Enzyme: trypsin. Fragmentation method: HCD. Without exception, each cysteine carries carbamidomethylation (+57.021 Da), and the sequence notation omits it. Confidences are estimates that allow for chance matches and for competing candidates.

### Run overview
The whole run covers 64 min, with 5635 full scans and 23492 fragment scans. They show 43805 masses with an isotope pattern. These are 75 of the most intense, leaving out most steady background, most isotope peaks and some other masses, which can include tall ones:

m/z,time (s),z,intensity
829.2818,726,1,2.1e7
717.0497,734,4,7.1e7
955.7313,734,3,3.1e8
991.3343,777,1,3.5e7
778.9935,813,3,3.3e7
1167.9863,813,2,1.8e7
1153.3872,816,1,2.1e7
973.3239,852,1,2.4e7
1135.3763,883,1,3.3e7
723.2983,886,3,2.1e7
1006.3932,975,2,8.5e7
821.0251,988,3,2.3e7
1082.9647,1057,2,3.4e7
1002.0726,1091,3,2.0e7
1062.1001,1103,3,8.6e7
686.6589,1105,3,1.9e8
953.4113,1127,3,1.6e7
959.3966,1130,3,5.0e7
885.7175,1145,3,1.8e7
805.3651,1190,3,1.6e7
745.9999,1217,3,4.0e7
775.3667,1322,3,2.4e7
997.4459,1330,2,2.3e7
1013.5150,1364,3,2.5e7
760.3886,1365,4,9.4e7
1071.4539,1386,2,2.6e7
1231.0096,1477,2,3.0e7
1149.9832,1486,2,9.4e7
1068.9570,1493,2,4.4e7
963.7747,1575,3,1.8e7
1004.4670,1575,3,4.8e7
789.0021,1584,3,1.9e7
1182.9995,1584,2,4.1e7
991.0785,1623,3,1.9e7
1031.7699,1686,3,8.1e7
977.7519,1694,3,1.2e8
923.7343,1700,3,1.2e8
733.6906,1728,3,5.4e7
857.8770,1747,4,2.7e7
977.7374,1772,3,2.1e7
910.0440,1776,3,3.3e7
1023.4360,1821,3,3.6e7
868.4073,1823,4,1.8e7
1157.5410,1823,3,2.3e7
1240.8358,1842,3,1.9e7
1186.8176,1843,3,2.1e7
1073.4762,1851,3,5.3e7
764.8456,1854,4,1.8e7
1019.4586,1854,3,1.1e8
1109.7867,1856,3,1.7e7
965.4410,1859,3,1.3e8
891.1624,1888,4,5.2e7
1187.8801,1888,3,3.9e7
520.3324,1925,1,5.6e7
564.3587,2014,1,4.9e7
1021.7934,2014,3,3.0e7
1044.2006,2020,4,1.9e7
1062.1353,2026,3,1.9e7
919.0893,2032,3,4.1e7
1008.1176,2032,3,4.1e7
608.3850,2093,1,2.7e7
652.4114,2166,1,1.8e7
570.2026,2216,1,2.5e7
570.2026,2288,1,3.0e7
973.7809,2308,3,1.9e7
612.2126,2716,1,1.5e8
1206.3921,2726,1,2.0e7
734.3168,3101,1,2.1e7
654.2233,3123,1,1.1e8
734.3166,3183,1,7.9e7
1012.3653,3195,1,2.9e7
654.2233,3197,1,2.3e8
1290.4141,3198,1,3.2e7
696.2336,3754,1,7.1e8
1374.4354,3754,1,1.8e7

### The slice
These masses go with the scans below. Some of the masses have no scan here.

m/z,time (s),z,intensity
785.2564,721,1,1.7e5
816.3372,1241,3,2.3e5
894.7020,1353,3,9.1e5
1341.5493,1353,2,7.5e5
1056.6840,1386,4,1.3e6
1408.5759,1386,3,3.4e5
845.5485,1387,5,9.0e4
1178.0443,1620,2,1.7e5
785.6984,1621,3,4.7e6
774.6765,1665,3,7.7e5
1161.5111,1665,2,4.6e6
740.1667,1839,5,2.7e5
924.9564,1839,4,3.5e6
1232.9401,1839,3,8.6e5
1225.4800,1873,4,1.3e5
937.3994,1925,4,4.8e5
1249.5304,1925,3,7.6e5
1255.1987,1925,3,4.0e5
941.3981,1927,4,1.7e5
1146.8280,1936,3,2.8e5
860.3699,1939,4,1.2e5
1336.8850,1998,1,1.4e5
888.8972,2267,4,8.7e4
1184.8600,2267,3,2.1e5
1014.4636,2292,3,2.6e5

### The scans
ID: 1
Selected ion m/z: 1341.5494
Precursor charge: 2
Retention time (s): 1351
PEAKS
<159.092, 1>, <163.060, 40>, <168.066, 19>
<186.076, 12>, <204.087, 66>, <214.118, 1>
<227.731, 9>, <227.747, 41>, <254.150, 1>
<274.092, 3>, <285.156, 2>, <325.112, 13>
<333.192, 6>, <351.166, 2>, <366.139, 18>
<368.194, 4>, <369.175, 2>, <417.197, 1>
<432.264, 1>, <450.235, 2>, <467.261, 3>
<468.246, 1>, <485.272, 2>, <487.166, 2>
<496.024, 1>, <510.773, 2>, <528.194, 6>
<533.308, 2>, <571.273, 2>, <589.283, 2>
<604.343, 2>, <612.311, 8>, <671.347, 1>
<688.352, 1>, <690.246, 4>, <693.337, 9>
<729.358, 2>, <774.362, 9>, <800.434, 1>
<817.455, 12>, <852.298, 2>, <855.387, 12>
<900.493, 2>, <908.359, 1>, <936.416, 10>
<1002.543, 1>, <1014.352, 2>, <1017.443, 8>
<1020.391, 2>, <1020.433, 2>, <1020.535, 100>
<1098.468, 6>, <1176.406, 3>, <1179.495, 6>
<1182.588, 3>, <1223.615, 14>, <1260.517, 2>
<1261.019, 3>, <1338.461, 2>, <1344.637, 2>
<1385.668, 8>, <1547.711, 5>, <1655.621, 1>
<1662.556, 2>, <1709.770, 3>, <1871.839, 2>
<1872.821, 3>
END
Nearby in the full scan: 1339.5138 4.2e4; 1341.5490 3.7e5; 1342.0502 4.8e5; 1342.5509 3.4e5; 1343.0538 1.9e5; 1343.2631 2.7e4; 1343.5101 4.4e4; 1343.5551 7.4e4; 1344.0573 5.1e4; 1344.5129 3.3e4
Assigned peaks: immonium W = 159.092, oxonium HexNAc-2H2O = 168.066, oxonium HexNAc-H2O = 186.076, oxonium HexNAc = 204.087, b_2 = 214.118, b_3 = 285.156, y_2 = 333.192, oxonium HexHexNAc = 366.139, b_4-H2O = 368.194, b_4-NH3 = 369.175, y_3 = 432.264, b_5-H2O = 467.261, b_5-NH3 = 468.246, b_5 = 485.272, Y1^2+ = 510.773, oxonium Hex2HexNAc = 528.194, y_4 = 533.308, y_5 = 604.343, Y2^2+ = 612.311, b_6 = 671.347, Y3^2+ = 693.337, Y4^2+ = 774.362, Y0 = 817.455, Y5^2+ = 855.387, Y1 = 1020.535, Y2 = 1223.615, Y3 = 1385.668, Y4 = 1547.711, Y5 = 1709.770
Interpretation: VN[Glycan:HexNAc2Hex9]ATVWK
Posterior probability: 0.90

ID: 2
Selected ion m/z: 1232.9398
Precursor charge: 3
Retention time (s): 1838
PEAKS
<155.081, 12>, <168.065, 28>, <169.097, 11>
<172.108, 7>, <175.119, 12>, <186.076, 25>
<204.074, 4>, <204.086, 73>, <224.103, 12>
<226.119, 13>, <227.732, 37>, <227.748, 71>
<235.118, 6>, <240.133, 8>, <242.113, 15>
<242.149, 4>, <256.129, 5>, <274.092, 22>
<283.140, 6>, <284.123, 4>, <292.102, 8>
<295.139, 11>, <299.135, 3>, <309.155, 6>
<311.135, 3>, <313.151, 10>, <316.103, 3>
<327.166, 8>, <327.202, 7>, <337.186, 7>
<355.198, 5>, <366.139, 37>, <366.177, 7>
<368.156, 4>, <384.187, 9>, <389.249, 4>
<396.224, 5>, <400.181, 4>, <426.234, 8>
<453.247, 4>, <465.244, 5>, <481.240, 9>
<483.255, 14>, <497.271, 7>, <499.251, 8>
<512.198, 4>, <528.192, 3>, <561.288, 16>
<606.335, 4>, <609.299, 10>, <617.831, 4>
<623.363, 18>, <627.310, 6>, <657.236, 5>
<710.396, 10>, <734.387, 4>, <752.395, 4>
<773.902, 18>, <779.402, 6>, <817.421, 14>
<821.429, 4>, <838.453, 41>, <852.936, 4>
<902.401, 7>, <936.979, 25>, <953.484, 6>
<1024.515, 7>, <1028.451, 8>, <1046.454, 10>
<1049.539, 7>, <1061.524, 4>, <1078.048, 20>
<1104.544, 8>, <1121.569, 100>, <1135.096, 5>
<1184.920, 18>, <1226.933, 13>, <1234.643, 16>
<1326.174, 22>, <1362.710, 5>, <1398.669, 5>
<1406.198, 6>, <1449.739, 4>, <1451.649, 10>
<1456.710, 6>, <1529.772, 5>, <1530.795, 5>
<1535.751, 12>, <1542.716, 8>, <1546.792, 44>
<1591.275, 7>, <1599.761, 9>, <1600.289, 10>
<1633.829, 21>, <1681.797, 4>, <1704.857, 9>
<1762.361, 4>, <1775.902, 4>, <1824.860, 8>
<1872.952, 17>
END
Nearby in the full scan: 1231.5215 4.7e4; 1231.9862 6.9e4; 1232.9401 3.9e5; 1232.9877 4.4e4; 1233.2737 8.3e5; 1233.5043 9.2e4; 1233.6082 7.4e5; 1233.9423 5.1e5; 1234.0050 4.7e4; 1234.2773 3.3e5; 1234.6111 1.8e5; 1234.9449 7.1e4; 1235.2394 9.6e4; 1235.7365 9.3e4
Assigned peaks: int PG = 155.081, int PA = 169.097, y_1 = 175.119, b_3-H2O = 224.103, int PQ = 226.119, int PH = 235.118, int PAA = 240.133, b_3 = 242.113, int IQ = 242.149, int PGT = 256.129, int GPQ = 283.140, int PAD = 284.123, int PSQ-H2O = 295.139, b_4 = 299.135, int PSQ = 313.151, int PAAS = 327.166, int PGSI = 355.198, b_5-H2O = 368.156, int PGTQ = 384.187, y_3 = 389.249, int QLGP = 396.224, int SPSQ = 400.181, int PSQL = 426.234, int PQPAA = 465.244, b_6-H2O = 481.240, int PGSIQ = 483.255, int PGTQL = 497.271, b_6 = 499.251, y_10^2+ = 561.288, y_5-NH3 = 606.335, b_7-H2O = 609.299, y_11^2+ = 617.831, y_5 = 623.363, b_7 = 627.310, y_6 = 710.396, y_14^2+ = 773.902, y_15^2+ = 817.421, y_7-NH3 = 821.429, y_7 = 838.453, y_16^2+ = 852.936, y_18^2+ = 936.979, y_8 = 953.484, y_9 = 1024.515, b_11-H2O = 1028.451, b_11 = 1046.454, y_20^2+ = 1049.539, y_21^2+ = 1078.048, y_10-NH3 = 1104.544, y_10 = 1121.569, y_35^3+ = 1184.920, precursor-H2O^3+ = 1226.933, y_11 = 1234.643, y_26^2+ = 1326.174, y_12 = 1362.710, y_27^2+ = 1406.198, y_13 = 1449.739, y_28^2+ = 1456.710, y_14-NH3 = 1529.772, y_30^2+ = 1535.751, b_16 = 1542.716, y_14 = 1546.792, y_31-NH3^2+ = 1591.275, y_15 = 1633.829, y_16 = 1704.857, y_17 = 1775.902, b_19 = 1824.860, y_18 = 1872.952
Interpretation: GSPGSIQGTTCPGTQLGPQPAASPSQLPADQSPHTLR
Posterior probability: 0.99

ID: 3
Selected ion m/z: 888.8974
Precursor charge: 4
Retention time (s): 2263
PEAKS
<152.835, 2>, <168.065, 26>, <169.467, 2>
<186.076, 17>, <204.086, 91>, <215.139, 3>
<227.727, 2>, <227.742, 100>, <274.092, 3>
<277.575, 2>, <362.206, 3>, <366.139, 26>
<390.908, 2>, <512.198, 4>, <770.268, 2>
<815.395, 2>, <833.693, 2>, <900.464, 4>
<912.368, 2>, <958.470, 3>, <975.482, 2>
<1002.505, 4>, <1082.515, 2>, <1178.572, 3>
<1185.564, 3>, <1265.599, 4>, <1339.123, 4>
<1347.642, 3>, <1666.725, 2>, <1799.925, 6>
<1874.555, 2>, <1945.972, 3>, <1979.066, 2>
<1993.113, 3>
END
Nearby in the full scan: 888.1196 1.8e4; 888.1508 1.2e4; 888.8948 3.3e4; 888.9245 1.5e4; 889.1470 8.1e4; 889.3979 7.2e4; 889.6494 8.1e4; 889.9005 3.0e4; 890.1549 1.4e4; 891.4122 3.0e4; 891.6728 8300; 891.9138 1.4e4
Assigned peaks: oxonium HexNAc-2H2O = 168.065, oxonium HexNAc-H2O = 186.076, oxonium HexNAc = 204.086, b_2 = 215.139, b_3 = 362.206, oxonium HexHexNAc = 366.139, oxonium HexHexNAcFuc = 512.198, Y1^2+ = 900.464, y_9-NH3 = 958.470, y_9 = 975.482, Y1 = 1799.925, Y1+Fuc = 1945.972
Interpretation: TLFLFPNQTGFPSK with an N-glycan of about 1956 Da, composition not settled
Posterior probability: 0.90

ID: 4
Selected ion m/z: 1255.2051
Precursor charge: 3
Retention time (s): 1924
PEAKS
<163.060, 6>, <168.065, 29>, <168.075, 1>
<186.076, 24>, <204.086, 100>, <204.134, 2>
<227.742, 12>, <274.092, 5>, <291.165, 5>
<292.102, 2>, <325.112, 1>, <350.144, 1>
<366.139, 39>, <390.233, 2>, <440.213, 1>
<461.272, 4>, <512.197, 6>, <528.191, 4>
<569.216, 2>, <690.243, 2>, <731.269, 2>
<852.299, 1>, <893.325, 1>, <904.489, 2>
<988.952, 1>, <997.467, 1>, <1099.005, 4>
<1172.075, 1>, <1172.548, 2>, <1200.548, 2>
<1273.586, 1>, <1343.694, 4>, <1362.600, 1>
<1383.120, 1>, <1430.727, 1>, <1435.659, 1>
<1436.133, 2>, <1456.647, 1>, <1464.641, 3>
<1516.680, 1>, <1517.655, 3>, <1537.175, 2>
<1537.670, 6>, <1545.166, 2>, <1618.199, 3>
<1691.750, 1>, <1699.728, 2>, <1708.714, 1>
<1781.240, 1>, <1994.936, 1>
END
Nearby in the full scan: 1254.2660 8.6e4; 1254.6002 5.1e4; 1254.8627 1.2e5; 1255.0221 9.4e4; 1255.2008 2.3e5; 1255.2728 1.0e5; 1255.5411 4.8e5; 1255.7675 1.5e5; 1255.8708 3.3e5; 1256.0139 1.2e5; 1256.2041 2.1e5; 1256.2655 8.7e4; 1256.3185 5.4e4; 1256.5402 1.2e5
Assigned peaks: oxonium HexNAc-2H2O = 168.065, oxonium HexNAc-H2O = 186.076, oxonium HexNAc = 204.086, y_2 = 204.134, y_3 = 291.165, oxonium HexHexNAc = 366.139, y_4 = 390.233, int PNLD = 440.213, y_5 = 461.272, oxonium HexHexNAcFuc = 512.197, oxonium Hex2HexNAc = 528.191, b_7-NH3 = 731.269, y_9 = 904.489, Y0^2+ = 997.467, Y1^2+ = 1099.005, Y2^2+ = 1200.548, y_13 = 1343.694, Y4^2+ = 1362.600, y_14 = 1430.727
Interpretation: TNSTCSPNLDACLVAVSGK with an N-glycan of about 1769 Da, composition not settled, taking the precursor as the M+1 isotope peak
Posterior probability: 0.90

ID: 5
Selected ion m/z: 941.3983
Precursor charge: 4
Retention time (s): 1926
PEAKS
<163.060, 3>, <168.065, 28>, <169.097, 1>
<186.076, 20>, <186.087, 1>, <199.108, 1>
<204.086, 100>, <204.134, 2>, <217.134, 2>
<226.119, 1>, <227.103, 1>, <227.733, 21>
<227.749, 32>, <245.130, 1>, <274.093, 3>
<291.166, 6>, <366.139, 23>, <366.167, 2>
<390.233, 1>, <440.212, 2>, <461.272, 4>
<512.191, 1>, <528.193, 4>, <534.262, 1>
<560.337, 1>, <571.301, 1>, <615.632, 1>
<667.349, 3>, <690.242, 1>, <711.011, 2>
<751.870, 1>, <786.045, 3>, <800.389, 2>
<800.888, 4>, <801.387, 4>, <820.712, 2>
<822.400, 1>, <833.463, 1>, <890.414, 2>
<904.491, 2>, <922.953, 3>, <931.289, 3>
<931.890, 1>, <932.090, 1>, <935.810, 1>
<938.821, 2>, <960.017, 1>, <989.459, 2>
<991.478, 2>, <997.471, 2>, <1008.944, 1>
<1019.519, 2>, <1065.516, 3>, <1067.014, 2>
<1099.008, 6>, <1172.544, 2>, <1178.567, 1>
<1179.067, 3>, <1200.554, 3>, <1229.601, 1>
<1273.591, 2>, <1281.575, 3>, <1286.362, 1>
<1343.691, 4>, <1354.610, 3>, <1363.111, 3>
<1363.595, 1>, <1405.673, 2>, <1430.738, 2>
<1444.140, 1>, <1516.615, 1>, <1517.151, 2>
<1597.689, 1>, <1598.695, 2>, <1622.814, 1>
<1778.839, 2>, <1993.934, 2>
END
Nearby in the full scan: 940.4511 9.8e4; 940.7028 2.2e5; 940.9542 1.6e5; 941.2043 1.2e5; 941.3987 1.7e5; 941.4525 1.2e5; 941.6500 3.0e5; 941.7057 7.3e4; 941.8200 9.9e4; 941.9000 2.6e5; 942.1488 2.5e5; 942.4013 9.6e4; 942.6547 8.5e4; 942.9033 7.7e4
Assigned peaks: oxonium HexNAc-2H2O = 168.065, oxonium HexNAc-H2O = 186.076, oxonium HexNAc = 204.086, y_2 = 204.134, y_3 = 291.166, oxonium HexHexNAc = 366.139, y_4 = 390.233, int PNLD = 440.212, y_5 = 461.272, oxonium HexHexNAcFuc = 512.191, oxonium Hex2HexNAc = 528.193, y_6 = 560.337, y_8 = 833.463, y_9 = 904.491, Y0^2+ = 997.471, y_10 = 1019.519, Y1^2+ = 1099.008, Y2^2+ = 1200.554, Y2+Fuc^2+ = 1273.591, Y3^2+ = 1281.575, y_13 = 1343.691, y_14 = 1430.738, y_17 = 1778.839, Y0 = 1993.934
Interpretation: TN[Glycan:HexNAc4Hex5Fuc1]STCSPNLDACLVAVSGK
Posterior probability: 0.90

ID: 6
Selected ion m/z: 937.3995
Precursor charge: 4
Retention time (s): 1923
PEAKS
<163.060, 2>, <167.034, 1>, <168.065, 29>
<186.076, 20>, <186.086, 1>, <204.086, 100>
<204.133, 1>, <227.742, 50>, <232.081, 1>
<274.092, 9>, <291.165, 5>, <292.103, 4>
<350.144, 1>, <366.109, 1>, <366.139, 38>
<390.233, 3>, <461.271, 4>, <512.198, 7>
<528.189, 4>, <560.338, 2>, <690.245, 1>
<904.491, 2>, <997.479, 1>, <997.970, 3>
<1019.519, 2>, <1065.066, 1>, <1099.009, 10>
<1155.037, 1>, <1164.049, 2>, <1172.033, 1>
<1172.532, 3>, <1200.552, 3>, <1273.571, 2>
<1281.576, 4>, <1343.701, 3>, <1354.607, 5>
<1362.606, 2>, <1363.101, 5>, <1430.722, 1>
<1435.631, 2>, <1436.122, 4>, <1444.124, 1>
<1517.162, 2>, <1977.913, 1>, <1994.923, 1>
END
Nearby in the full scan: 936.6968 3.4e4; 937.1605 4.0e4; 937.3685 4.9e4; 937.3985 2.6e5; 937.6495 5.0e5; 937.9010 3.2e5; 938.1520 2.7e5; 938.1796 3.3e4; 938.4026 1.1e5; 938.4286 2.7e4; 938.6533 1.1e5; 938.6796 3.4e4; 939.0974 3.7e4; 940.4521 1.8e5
Assigned peaks: oxonium HexNAc-2H2O = 168.065, oxonium HexNAc-H2O = 186.076, oxonium HexNAc = 204.086, y_2 = 204.133, y_3 = 291.165, oxonium HexHexNAc = 366.139, y_4 = 390.233, y_5 = 461.271, oxonium HexHexNAcFuc = 512.198, oxonium Hex2HexNAc = 528.189, y_6 = 560.338, y_9 = 904.491, y_10 = 1019.519, Y1^2+ = 1099.009, Y1+Fuc^2+ = 1172.033, Y1+Fuc^2+ isotope = 1172.532, Y2^2+ = 1200.552, Y2+Fuc^2+ = 1273.571, Y3^2+ = 1281.576, y_13 = 1343.701, Y4^2+ = 1362.606, Y4^2+ isotope = 1363.101, y_14 = 1430.722
Interpretation: TNSTCSPNLDACLVAVSGK, glycosylated (about 1753 Da of glycan, composition uncertain)
Posterior probability: 0.90

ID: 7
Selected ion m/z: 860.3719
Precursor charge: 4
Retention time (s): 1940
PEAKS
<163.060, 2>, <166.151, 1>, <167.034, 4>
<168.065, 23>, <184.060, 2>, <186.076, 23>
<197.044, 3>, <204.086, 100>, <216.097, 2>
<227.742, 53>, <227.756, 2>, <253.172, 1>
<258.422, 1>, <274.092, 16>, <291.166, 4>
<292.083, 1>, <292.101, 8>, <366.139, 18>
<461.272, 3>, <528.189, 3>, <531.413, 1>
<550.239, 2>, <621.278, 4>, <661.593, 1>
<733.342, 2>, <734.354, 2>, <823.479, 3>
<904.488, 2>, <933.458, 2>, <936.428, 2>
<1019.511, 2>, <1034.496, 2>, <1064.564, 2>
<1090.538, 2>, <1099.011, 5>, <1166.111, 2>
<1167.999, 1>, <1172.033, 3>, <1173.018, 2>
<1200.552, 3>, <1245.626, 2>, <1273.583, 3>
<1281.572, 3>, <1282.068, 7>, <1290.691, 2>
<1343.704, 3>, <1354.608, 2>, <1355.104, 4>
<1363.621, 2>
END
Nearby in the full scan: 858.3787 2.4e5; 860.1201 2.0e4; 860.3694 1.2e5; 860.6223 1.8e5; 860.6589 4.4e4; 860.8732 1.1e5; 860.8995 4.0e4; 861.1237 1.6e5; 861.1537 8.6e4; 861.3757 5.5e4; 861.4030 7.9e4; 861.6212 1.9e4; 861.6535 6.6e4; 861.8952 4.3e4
Assigned peaks: oxonium HexNAc-2H2O = 168.065, oxonium HexNAc-H2O = 186.076, oxonium HexNAc = 204.086, b_2 = 216.097, y_3 = 291.166, oxonium HexHexNAc = 366.139, y_5 = 461.272, oxonium Hex2HexNAc = 528.189, y_9 = 904.488, y_10 = 1019.511, Y1^2+ = 1099.011, Y1+Fuc^2+ = 1172.033, Y2^2+ = 1200.552, Y2+Fuc^2+ = 1273.583, Y3^2+ = 1281.572, Y3^2+ isotope = 1282.068, y_13 = 1343.704
Interpretation: TNSTCSPNLDACLVAVSGK, glycosylated (about 1445 Da of glycan, composition uncertain)
Posterior probability: 0.90

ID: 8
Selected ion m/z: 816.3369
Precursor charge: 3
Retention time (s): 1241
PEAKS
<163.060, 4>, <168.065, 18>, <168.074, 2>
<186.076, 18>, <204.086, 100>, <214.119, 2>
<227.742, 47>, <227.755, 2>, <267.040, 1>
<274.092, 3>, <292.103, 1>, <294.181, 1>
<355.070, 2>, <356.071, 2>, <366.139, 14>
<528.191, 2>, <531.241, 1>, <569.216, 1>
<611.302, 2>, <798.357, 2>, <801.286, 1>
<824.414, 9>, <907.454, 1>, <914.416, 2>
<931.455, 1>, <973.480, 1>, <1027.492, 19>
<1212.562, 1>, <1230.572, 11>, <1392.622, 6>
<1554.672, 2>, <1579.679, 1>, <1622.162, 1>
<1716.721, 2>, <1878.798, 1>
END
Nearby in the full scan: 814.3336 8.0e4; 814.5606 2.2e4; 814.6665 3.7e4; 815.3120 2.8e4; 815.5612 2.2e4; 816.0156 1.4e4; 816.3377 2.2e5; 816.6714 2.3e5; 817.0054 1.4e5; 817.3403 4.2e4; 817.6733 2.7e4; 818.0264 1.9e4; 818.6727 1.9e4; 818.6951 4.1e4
Assigned peaks: oxonium HexNAc-2H2O = 168.065, oxonium HexNAc-H2O = 186.076, oxonium HexNAc = 204.086, b_2 = 214.119, y_2 = 294.181, oxonium HexHexNAc = 366.139, oxonium Hex2HexNAc = 528.191, b_5 = 531.241, y_5 = 611.302, Y0 = 824.414, Y1 = 1027.492, Y2 = 1230.572, Y3 = 1392.622, Y4 = 1554.672, Y5 = 1716.721
Interpretation: NVTDTFK, glycosylated (about 1623 Da of glycan, composition uncertain)
Posterior probability: 0.90

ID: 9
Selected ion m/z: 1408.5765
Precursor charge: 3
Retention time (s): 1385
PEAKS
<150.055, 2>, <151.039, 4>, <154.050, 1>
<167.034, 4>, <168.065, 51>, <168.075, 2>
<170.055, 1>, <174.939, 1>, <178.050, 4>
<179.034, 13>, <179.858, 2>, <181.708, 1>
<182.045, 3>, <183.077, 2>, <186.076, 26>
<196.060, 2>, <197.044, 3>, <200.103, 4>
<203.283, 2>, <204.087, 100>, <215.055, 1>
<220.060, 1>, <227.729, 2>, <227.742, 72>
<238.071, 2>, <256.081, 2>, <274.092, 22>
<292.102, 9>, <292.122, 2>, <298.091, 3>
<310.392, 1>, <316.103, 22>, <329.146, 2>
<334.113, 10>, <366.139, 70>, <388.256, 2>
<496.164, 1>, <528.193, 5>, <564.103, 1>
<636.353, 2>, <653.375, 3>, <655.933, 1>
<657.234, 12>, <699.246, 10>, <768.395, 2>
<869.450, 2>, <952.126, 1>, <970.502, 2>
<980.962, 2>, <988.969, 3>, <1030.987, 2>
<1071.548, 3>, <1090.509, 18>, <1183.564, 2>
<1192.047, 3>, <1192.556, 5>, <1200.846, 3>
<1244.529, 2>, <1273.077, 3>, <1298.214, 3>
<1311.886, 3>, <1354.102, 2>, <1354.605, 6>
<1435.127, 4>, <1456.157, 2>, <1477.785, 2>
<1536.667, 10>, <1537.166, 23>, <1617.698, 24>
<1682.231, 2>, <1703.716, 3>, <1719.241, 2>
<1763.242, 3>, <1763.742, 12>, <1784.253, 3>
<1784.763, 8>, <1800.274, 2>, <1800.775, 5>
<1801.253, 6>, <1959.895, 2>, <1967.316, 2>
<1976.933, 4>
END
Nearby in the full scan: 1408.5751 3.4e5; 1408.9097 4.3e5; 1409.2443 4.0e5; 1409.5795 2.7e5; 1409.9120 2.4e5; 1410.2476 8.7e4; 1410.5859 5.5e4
Assigned peaks: oxonium HexNAc-2H2O = 168.065, b_2-NH3 = 183.077, oxonium HexNAc-H2O = 186.076, b_2 = 200.103, oxonium HexNAc = 204.087, oxonium NeuAc-H2O = 274.092, oxonium NeuAc = 292.102, b_3 = 329.146, oxonium HexHexNAc = 366.139, y_4 = 388.256, oxonium Hex2HexNAc = 528.193, y_6-NH3 = 636.353, y_6 = 653.375, oxonium HexHexNAcNeuAc = 657.234, y_7 = 768.395, y_8 = 869.450, y_9 = 970.502, Y0^2+ = 988.969, y_10 = 1071.548, Y1^2+ = 1090.509, Y2^2+ = 1192.047, Y2^2+ isotope = 1192.556, Y3^2+ = 1273.077, Y4^2+ = 1354.102, Y4^2+ isotope = 1354.605, Y5^2+ = 1435.127, Y0 = 1976.933
Interpretation: AQEAGYTN[Glycan:HexNAc5Hex4NeuAc2]ATTTDQHGLAK at M+1
Posterior probability: 0.90

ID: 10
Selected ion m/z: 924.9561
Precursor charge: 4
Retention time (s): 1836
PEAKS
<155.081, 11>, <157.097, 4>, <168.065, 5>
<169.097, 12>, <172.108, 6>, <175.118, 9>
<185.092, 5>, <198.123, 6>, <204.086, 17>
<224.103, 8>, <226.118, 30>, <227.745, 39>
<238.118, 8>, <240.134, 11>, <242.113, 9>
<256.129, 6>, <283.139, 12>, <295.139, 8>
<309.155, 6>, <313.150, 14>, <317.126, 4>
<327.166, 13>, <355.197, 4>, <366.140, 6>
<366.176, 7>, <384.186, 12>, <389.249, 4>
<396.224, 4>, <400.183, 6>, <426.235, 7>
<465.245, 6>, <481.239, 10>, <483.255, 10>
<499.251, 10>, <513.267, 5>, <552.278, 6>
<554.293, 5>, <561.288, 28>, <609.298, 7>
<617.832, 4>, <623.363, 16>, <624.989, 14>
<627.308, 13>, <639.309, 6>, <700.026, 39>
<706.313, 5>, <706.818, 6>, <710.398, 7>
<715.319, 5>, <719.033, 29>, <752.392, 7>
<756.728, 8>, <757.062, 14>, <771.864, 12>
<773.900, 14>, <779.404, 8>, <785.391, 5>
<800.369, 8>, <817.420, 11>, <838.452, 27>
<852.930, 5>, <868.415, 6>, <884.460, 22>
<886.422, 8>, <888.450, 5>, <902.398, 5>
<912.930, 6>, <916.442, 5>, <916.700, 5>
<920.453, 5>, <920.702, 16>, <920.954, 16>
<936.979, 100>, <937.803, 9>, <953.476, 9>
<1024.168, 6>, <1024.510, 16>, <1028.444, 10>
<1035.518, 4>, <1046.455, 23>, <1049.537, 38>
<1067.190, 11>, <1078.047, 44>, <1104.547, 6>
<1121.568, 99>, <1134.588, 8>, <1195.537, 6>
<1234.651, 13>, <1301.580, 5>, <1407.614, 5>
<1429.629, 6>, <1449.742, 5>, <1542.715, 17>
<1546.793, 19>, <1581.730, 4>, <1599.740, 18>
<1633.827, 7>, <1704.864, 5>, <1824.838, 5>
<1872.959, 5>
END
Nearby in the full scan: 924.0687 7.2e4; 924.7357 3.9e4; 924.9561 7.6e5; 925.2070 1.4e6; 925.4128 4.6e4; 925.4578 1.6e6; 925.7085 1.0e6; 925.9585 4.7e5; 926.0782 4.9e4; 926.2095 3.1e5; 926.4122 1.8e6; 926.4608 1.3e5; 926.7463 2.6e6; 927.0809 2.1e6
Same neutral mass as scan 2, in a different charge state and at about the same time. Recurring here: that scan's y_15, y_15^2+, y_16, y_16^2+, y_18, y_18^2+, y_20^2+ and y_21^2+.
Assigned peaks: int PG = 155.081, int SP-CO = 157.097, int PA = 169.097, y_1 = 175.118, int SP = 185.092, int PQ-CO = 198.123, b_3-H2O = 224.103, int PQ = 226.118, int PGT-H2O = 238.118, int PAA = 240.134, b_3 = 242.113, int PGT = 256.129, int GPQ = 283.139, int PSQ-H2O = 295.139, int PSQ = 313.150, int PAAS = 327.166, int PGSI = 355.197, int PGTQ = 384.186, y_3 = 389.249, int QLGP = 396.224, int SPSQ = 400.183, int PSQL = 426.235, int PQPAA = 465.245, b_6-H2O = 481.239, int PGSIQ = 483.255, b_6 = 499.251, y_10-H2O^2+ = 552.278, int PGTQLG = 554.293, y_10^2+ = 561.288, b_7-H2O = 609.298, y_11^2+ = 617.832, y_5 = 623.363, y_18^3+ = 624.989, b_7 = 627.308, y_20^3+ = 700.026, y_6 = 710.398, y_21^3+ = 719.033, y_22^3+ = 756.728, y_22^3+ isotope = 757.062, y_14^2+ = 773.900, y_15^2+ = 817.420, y_7 = 838.452, y_16^2+ = 852.930, b_10-H2O = 868.415, y_26^3+ = 884.460, b_10 = 886.422, y_17^2+ = 888.450, precursor-H2O^4+ = 920.453, precursor-NH3^4+ = 920.702, precursor-NH3^4+ isotope = 920.954, y_18^2+ = 936.979, y_27^3+ = 937.803, y_8 = 953.476, y_30^3+ = 1024.168, y_9 = 1024.510, b_11-H2O = 1028.444, b_11 = 1046.455, y_20^2+ = 1049.537, y_21^2+ = 1078.047, y_32^3+ = 1104.547, y_10 = 1121.568, y_22^2+ = 1134.588, y_11 = 1234.651, b_14 = 1301.580, b_15 = 1429.629, y_13 = 1449.742, b_16 = 1542.715, y_14 = 1546.793, b_17-H2O = 1581.730, b_17 = 1599.740, y_15 = 1633.827, y_16 = 1704.864, b_19 = 1824.838, y_18 = 1872.959
Interpretation: GSPGSIQGTTCPGTQLGPQPAASPSQLPADQSPHTLR
Posterior probability: 0.99

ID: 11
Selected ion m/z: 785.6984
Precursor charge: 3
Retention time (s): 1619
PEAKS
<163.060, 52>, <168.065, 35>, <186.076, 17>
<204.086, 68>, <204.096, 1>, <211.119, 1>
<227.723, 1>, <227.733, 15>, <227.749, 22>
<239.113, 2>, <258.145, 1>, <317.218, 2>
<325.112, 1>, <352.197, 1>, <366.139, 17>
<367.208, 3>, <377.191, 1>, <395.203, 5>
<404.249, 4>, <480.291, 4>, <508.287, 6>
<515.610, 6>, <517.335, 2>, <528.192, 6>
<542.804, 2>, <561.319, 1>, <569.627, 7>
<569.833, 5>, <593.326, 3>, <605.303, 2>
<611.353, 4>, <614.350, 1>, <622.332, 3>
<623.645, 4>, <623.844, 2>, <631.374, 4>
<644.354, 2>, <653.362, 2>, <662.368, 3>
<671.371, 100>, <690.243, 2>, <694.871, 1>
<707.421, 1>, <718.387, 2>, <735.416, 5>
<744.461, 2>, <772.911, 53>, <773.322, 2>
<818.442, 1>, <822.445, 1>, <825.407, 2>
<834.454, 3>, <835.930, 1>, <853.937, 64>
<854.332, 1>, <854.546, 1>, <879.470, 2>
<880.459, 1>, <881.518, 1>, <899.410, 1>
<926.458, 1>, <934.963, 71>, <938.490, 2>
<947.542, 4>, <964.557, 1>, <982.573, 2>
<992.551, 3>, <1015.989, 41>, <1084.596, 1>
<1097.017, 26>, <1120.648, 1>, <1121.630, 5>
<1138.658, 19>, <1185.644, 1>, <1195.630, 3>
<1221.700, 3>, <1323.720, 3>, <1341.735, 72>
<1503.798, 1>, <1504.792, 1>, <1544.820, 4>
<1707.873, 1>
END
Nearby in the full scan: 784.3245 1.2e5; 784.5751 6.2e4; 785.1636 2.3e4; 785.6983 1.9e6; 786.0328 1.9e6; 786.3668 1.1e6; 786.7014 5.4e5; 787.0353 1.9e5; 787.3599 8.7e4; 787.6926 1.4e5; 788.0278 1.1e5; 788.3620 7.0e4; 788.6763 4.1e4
Assigned peaks: oxonium HexNAc-2H2O = 168.065, oxonium HexNAc-H2O = 186.076, oxonium HexNAc = 204.086, int TH-CO = 211.119, int TH = 239.113, b_3 = 258.145, y_3 = 317.218, int THL = 352.197, oxonium HexHexNAc = 366.139, a_4 = 367.208, b_4-H2O = 377.191, b_4 = 395.203, y_4 = 404.249, a_5 = 480.291, b_5 = 508.287, Y2^3+ = 515.610, y_5 = 517.335, oxonium Hex2HexNAc = 528.192, Y3^3+ = 569.627, Y0^2+ = 569.833, b_6-NH3 = 605.303, y_6-NH3 = 614.350, b_6 = 622.332, Y4^3+ = 623.645, y_6 = 631.374, Y1^2+ = 671.371, a_7 = 707.421, b_7-NH3 = 718.387, b_7 = 735.416, y_7 = 744.461, Y2^2+ = 772.911, b_8 = 822.445, Y3^2+ = 853.937, b_9 = 879.470, y_8 = 881.518, Y4^2+ = 934.963, y_9-H2O = 964.557, y_9 = 982.573, b_10 = 992.551, Y5^2+ = 1015.989, Y0 = 1138.658, Y1 = 1341.735, Y2 = 1544.820
Interpretation: GVTHLN[Glycan:HexNAc2Hex5]ISGLK
Posterior probability: 0.90

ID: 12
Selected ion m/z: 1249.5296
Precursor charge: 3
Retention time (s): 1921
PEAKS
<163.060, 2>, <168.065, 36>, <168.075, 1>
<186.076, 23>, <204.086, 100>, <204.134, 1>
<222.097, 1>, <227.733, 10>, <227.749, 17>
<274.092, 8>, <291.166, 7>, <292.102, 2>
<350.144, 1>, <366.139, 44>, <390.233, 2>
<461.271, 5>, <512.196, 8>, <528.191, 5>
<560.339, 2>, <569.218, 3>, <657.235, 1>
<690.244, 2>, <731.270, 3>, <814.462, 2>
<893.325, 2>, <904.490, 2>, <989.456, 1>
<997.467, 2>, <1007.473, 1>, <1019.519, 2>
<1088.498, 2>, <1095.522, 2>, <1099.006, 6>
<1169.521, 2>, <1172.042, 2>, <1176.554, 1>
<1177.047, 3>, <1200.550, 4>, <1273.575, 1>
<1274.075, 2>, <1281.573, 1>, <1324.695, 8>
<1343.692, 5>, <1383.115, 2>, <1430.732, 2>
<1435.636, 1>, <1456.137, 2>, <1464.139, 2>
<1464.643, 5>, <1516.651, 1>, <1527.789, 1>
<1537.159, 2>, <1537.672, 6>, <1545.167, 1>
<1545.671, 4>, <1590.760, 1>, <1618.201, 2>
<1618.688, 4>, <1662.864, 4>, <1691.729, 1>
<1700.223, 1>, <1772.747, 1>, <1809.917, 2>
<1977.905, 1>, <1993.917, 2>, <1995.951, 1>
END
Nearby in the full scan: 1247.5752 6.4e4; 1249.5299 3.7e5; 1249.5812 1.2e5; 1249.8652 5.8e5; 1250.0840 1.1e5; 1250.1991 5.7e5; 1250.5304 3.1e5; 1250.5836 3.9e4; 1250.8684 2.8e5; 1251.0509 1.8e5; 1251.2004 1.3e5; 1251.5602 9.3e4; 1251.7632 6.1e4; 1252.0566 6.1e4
Assigned peaks: oxonium HexNAc-2H2O = 168.065, oxonium HexNAc-H2O = 186.076, oxonium HexNAc = 204.086, y_2 = 204.134, y_3 = 291.166, oxonium HexHexNAc = 366.139, y_4 = 390.233, y_5 = 461.271, oxonium HexHexNAcFuc = 512.196, oxonium Hex2HexNAc = 528.191, y_6 = 560.339, b_7-NH3 = 731.270, y_9 = 904.490, Y0^2+ = 997.467, y_10 = 1019.519, Y1^2+ = 1099.006, Y1+Fuc^2+ = 1172.042, Y2^2+ = 1200.550, Y2+Fuc^2+ = 1273.575, Y2+Fuc^2+ isotope = 1274.075, Y3^2+ = 1281.573, y_13 = 1343.692, y_14 = 1430.732, b_14-NH3 = 1516.651, y_15 = 1590.760, Y0 = 1993.917
Interpretation: TNSTCSPNLDACLVAVSGK with an N-glycan of about 1753 Da, composition not settled
Posterior probability: 0.90

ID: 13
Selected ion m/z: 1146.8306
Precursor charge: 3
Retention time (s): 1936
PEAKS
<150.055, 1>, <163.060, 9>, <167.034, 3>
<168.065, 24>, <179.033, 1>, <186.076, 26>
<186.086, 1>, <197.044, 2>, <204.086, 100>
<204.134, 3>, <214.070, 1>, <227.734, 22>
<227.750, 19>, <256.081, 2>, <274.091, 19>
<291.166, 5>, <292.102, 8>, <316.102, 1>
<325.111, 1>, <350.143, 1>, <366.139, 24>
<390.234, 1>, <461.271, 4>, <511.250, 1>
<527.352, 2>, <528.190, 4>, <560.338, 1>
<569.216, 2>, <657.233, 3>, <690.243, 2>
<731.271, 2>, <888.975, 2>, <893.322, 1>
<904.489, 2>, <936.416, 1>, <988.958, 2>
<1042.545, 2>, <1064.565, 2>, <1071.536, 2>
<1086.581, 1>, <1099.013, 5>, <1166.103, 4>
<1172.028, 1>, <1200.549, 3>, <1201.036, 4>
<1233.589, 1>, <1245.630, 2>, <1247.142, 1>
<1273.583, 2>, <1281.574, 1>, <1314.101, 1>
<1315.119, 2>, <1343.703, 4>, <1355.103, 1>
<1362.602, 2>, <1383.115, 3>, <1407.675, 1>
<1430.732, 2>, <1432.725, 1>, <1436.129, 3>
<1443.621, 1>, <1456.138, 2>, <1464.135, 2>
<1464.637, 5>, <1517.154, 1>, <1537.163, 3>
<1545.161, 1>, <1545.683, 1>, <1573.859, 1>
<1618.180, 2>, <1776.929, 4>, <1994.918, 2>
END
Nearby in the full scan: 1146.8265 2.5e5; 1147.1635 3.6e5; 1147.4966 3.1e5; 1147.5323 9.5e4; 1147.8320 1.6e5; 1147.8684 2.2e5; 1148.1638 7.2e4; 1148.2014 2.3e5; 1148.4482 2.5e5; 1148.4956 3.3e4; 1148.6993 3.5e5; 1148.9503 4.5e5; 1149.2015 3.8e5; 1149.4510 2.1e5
Assigned peaks: oxonium HexNAc-2H2O = 168.065, oxonium HexNAc-H2O = 186.076, oxonium HexNAc = 204.086, y_2 = 204.134, y_3 = 291.166, oxonium HexHexNAc = 366.139, y_4 = 390.234, y_5 = 461.271, int PNLDA = 511.250, oxonium Hex2HexNAc = 528.190, y_6 = 560.338, b_7-NH3 = 731.271, y_9 = 904.489, Y1^2+ = 1099.013, Y1+Fuc^2+ = 1172.028, Y2^2+ = 1200.549, Y2+Fuc^2+ = 1273.583, Y3^2+ = 1281.574, y_13 = 1343.703, Y4^2+ = 1362.602, y_14 = 1430.732, Y5^2+ = 1443.621
Interpretation: TNSTCSPNLDACLVAVSGK carrying about 1445 Da of N-glycan of unsettled composition
Posterior probability: 0.90

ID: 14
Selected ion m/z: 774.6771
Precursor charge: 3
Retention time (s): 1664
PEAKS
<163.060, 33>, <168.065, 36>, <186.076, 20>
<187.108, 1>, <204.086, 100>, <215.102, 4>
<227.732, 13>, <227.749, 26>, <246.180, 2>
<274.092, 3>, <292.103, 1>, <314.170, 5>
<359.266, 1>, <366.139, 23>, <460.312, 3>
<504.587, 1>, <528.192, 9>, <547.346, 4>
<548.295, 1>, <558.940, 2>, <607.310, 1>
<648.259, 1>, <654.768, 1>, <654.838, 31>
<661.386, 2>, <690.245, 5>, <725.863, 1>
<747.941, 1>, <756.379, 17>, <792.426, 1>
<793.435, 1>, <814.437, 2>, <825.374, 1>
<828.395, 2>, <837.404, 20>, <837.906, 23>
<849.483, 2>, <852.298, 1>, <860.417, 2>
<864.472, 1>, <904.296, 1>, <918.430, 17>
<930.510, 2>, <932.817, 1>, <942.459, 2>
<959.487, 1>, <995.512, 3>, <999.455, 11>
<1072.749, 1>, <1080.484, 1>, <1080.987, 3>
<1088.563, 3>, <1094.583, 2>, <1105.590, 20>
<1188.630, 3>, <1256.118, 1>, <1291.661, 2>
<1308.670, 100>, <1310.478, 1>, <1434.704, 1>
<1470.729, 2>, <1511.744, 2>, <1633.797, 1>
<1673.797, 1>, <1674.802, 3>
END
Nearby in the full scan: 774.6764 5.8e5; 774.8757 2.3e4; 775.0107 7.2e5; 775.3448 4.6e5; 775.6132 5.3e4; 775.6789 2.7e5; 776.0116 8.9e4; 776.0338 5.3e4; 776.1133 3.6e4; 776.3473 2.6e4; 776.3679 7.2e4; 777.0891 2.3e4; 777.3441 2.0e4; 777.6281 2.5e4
Assigned peaks: oxonium HexNAc-2H2O = 168.065, oxonium HexNAc-H2O = 186.076, a_2 = 187.108, oxonium HexNAc = 204.086, b_2 = 215.102, y_2 = 246.180, b_3 = 314.170, y_3 = 359.266, oxonium HexHexNAc = 366.139, y_4 = 460.312, Y2^3+ = 504.587, oxonium Hex2HexNAc = 528.192, y_5 = 547.346, Y1^2+ = 654.838, y_6 = 661.386, Y2^2+ = 756.379, y_7 = 792.426, Y3^2+ = 837.404, Y3^2+ isotope = 837.906, b_8 = 860.417, Y4^2+ = 918.430, b_9-NH3 = 942.459, b_9 = 959.487, Y5^2+ = 999.455, Y0 = 1105.590, Y1 = 1308.670, Y2 = 1511.744, Y3 = 1673.797, Y3 isotope = 1674.802
Interpretation: VDVMNSTLVK plus an N-glycan near 1216 Da; its composition is open
Posterior probability: 0.90

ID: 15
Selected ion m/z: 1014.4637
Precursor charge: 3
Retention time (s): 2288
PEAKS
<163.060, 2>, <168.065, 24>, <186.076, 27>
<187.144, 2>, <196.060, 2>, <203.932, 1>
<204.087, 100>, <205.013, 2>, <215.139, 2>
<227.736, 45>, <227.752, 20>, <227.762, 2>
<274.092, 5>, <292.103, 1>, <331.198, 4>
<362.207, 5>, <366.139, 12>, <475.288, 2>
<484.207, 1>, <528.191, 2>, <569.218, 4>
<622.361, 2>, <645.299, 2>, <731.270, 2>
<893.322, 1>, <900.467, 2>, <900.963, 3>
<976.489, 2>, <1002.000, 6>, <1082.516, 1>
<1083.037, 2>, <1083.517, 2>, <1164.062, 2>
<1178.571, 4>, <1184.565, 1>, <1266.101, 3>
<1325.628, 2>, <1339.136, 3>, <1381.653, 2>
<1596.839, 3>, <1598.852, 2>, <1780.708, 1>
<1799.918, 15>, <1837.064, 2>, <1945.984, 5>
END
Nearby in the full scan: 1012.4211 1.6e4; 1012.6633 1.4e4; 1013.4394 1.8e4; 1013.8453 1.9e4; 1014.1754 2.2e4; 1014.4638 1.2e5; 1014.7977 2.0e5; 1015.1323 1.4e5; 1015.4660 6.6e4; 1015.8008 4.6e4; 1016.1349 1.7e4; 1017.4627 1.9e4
Assigned peaks: oxonium HexNAc-2H2O = 168.065, oxonium HexNAc-H2O = 186.076, a_2 = 187.144, oxonium HexNAc = 204.087, b_2 = 215.139, y_3 = 331.198, b_3 = 362.207, oxonium HexHexNAc = 366.139, b_4 = 475.288, oxonium Hex2HexNAc = 528.191, b_5 = 622.361, int PNQTGF = 645.299, Y1^2+ = 900.467, Y1^2+ isotope = 900.963, Y2^2+ = 1002.000, Y3^2+ = 1083.037, Y4^2+ = 1164.062, Y0 = 1596.839, Y1 = 1799.918, Y1+Fuc = 1945.984
Interpretation: TLFLFPNQTGFPSK carrying about 1445 Da of N-glycan of unsettled composition
Posterior probability: 0.90

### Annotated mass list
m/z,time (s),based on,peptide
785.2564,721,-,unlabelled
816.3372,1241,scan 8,NVTDTFK plus an N-glycan near 1623 Da; its composition is open
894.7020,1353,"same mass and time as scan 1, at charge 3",VN[Glycan:HexNAc2Hex9]ATVWK
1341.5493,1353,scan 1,VN[Glycan:HexNAc2Hex9]ATVWK
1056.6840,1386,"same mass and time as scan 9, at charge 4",AQEAGYTN[Glycan:HexNAc5Hex4NeuAc2]ATTTDQHGLAK at M+1
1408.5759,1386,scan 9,AQEAGYTN[Glycan:HexNAc5Hex4NeuAc2]ATTTDQHGLAK at M+1
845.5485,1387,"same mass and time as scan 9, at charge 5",AQEAGYTN[Glycan:HexNAc5Hex4NeuAc2]ATTTDQHGLAK at M+1
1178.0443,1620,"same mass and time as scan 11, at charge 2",GVTHLN[Glycan:HexNAc2Hex5]ISGLK
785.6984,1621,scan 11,GVTHLN[Glycan:HexNAc2Hex5]ISGLK
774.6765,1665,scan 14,VDVMNSTLVK plus an N-glycan near 1216 Da; its composition is open
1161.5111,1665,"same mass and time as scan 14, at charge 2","VDVMNSTLVK, glycosylated (about 1216 Da of glycan, composition uncertain)"
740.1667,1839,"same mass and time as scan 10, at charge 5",GSPGSIQGTTCPGTQLGPQPAASPSQLPADQSPHTLR
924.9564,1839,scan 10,GSPGSIQGTTCPGTQLGPQPAASPSQLPADQSPHTLR
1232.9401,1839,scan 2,GSPGSIQGTTCPGTQLGPQPAASPSQLPADQSPHTLR
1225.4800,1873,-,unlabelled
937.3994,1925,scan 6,"TNSTCSPNLDACLVAVSGK with an N-glycan of about 1753 Da, composition not settled"
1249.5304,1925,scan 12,TNSTCSPNLDACLVAVSGK carrying about 1753 Da of N-glycan of unsettled composition
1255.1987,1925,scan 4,"TNSTCSPNLDACLVAVSGK with an N-glycan of about 1769 Da, composition not settled, taking the precursor as the M+1 isotope peak"
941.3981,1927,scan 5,TN[Glycan:HexNAc4Hex5Fuc1]STCSPNLDACLVAVSGK
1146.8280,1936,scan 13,TNSTCSPNLDACLVAVSGK plus an N-glycan near 1445 Da; its composition is open
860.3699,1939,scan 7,"TNSTCSPNLDACLVAVSGK, glycosylated (about 1445 Da of glycan, composition uncertain)"
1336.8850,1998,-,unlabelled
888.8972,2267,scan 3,TLFLFPNQTGFPSK plus an N-glycan near 1956 Da; its composition is open
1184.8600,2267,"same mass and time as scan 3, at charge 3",TLFLFPNQTGFPSK carrying about 1956 Da of N-glycan of unsettled composition
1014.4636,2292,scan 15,TLFLFPNQTGFPSK carrying about 1445 Da of N-glycan of unsettled composition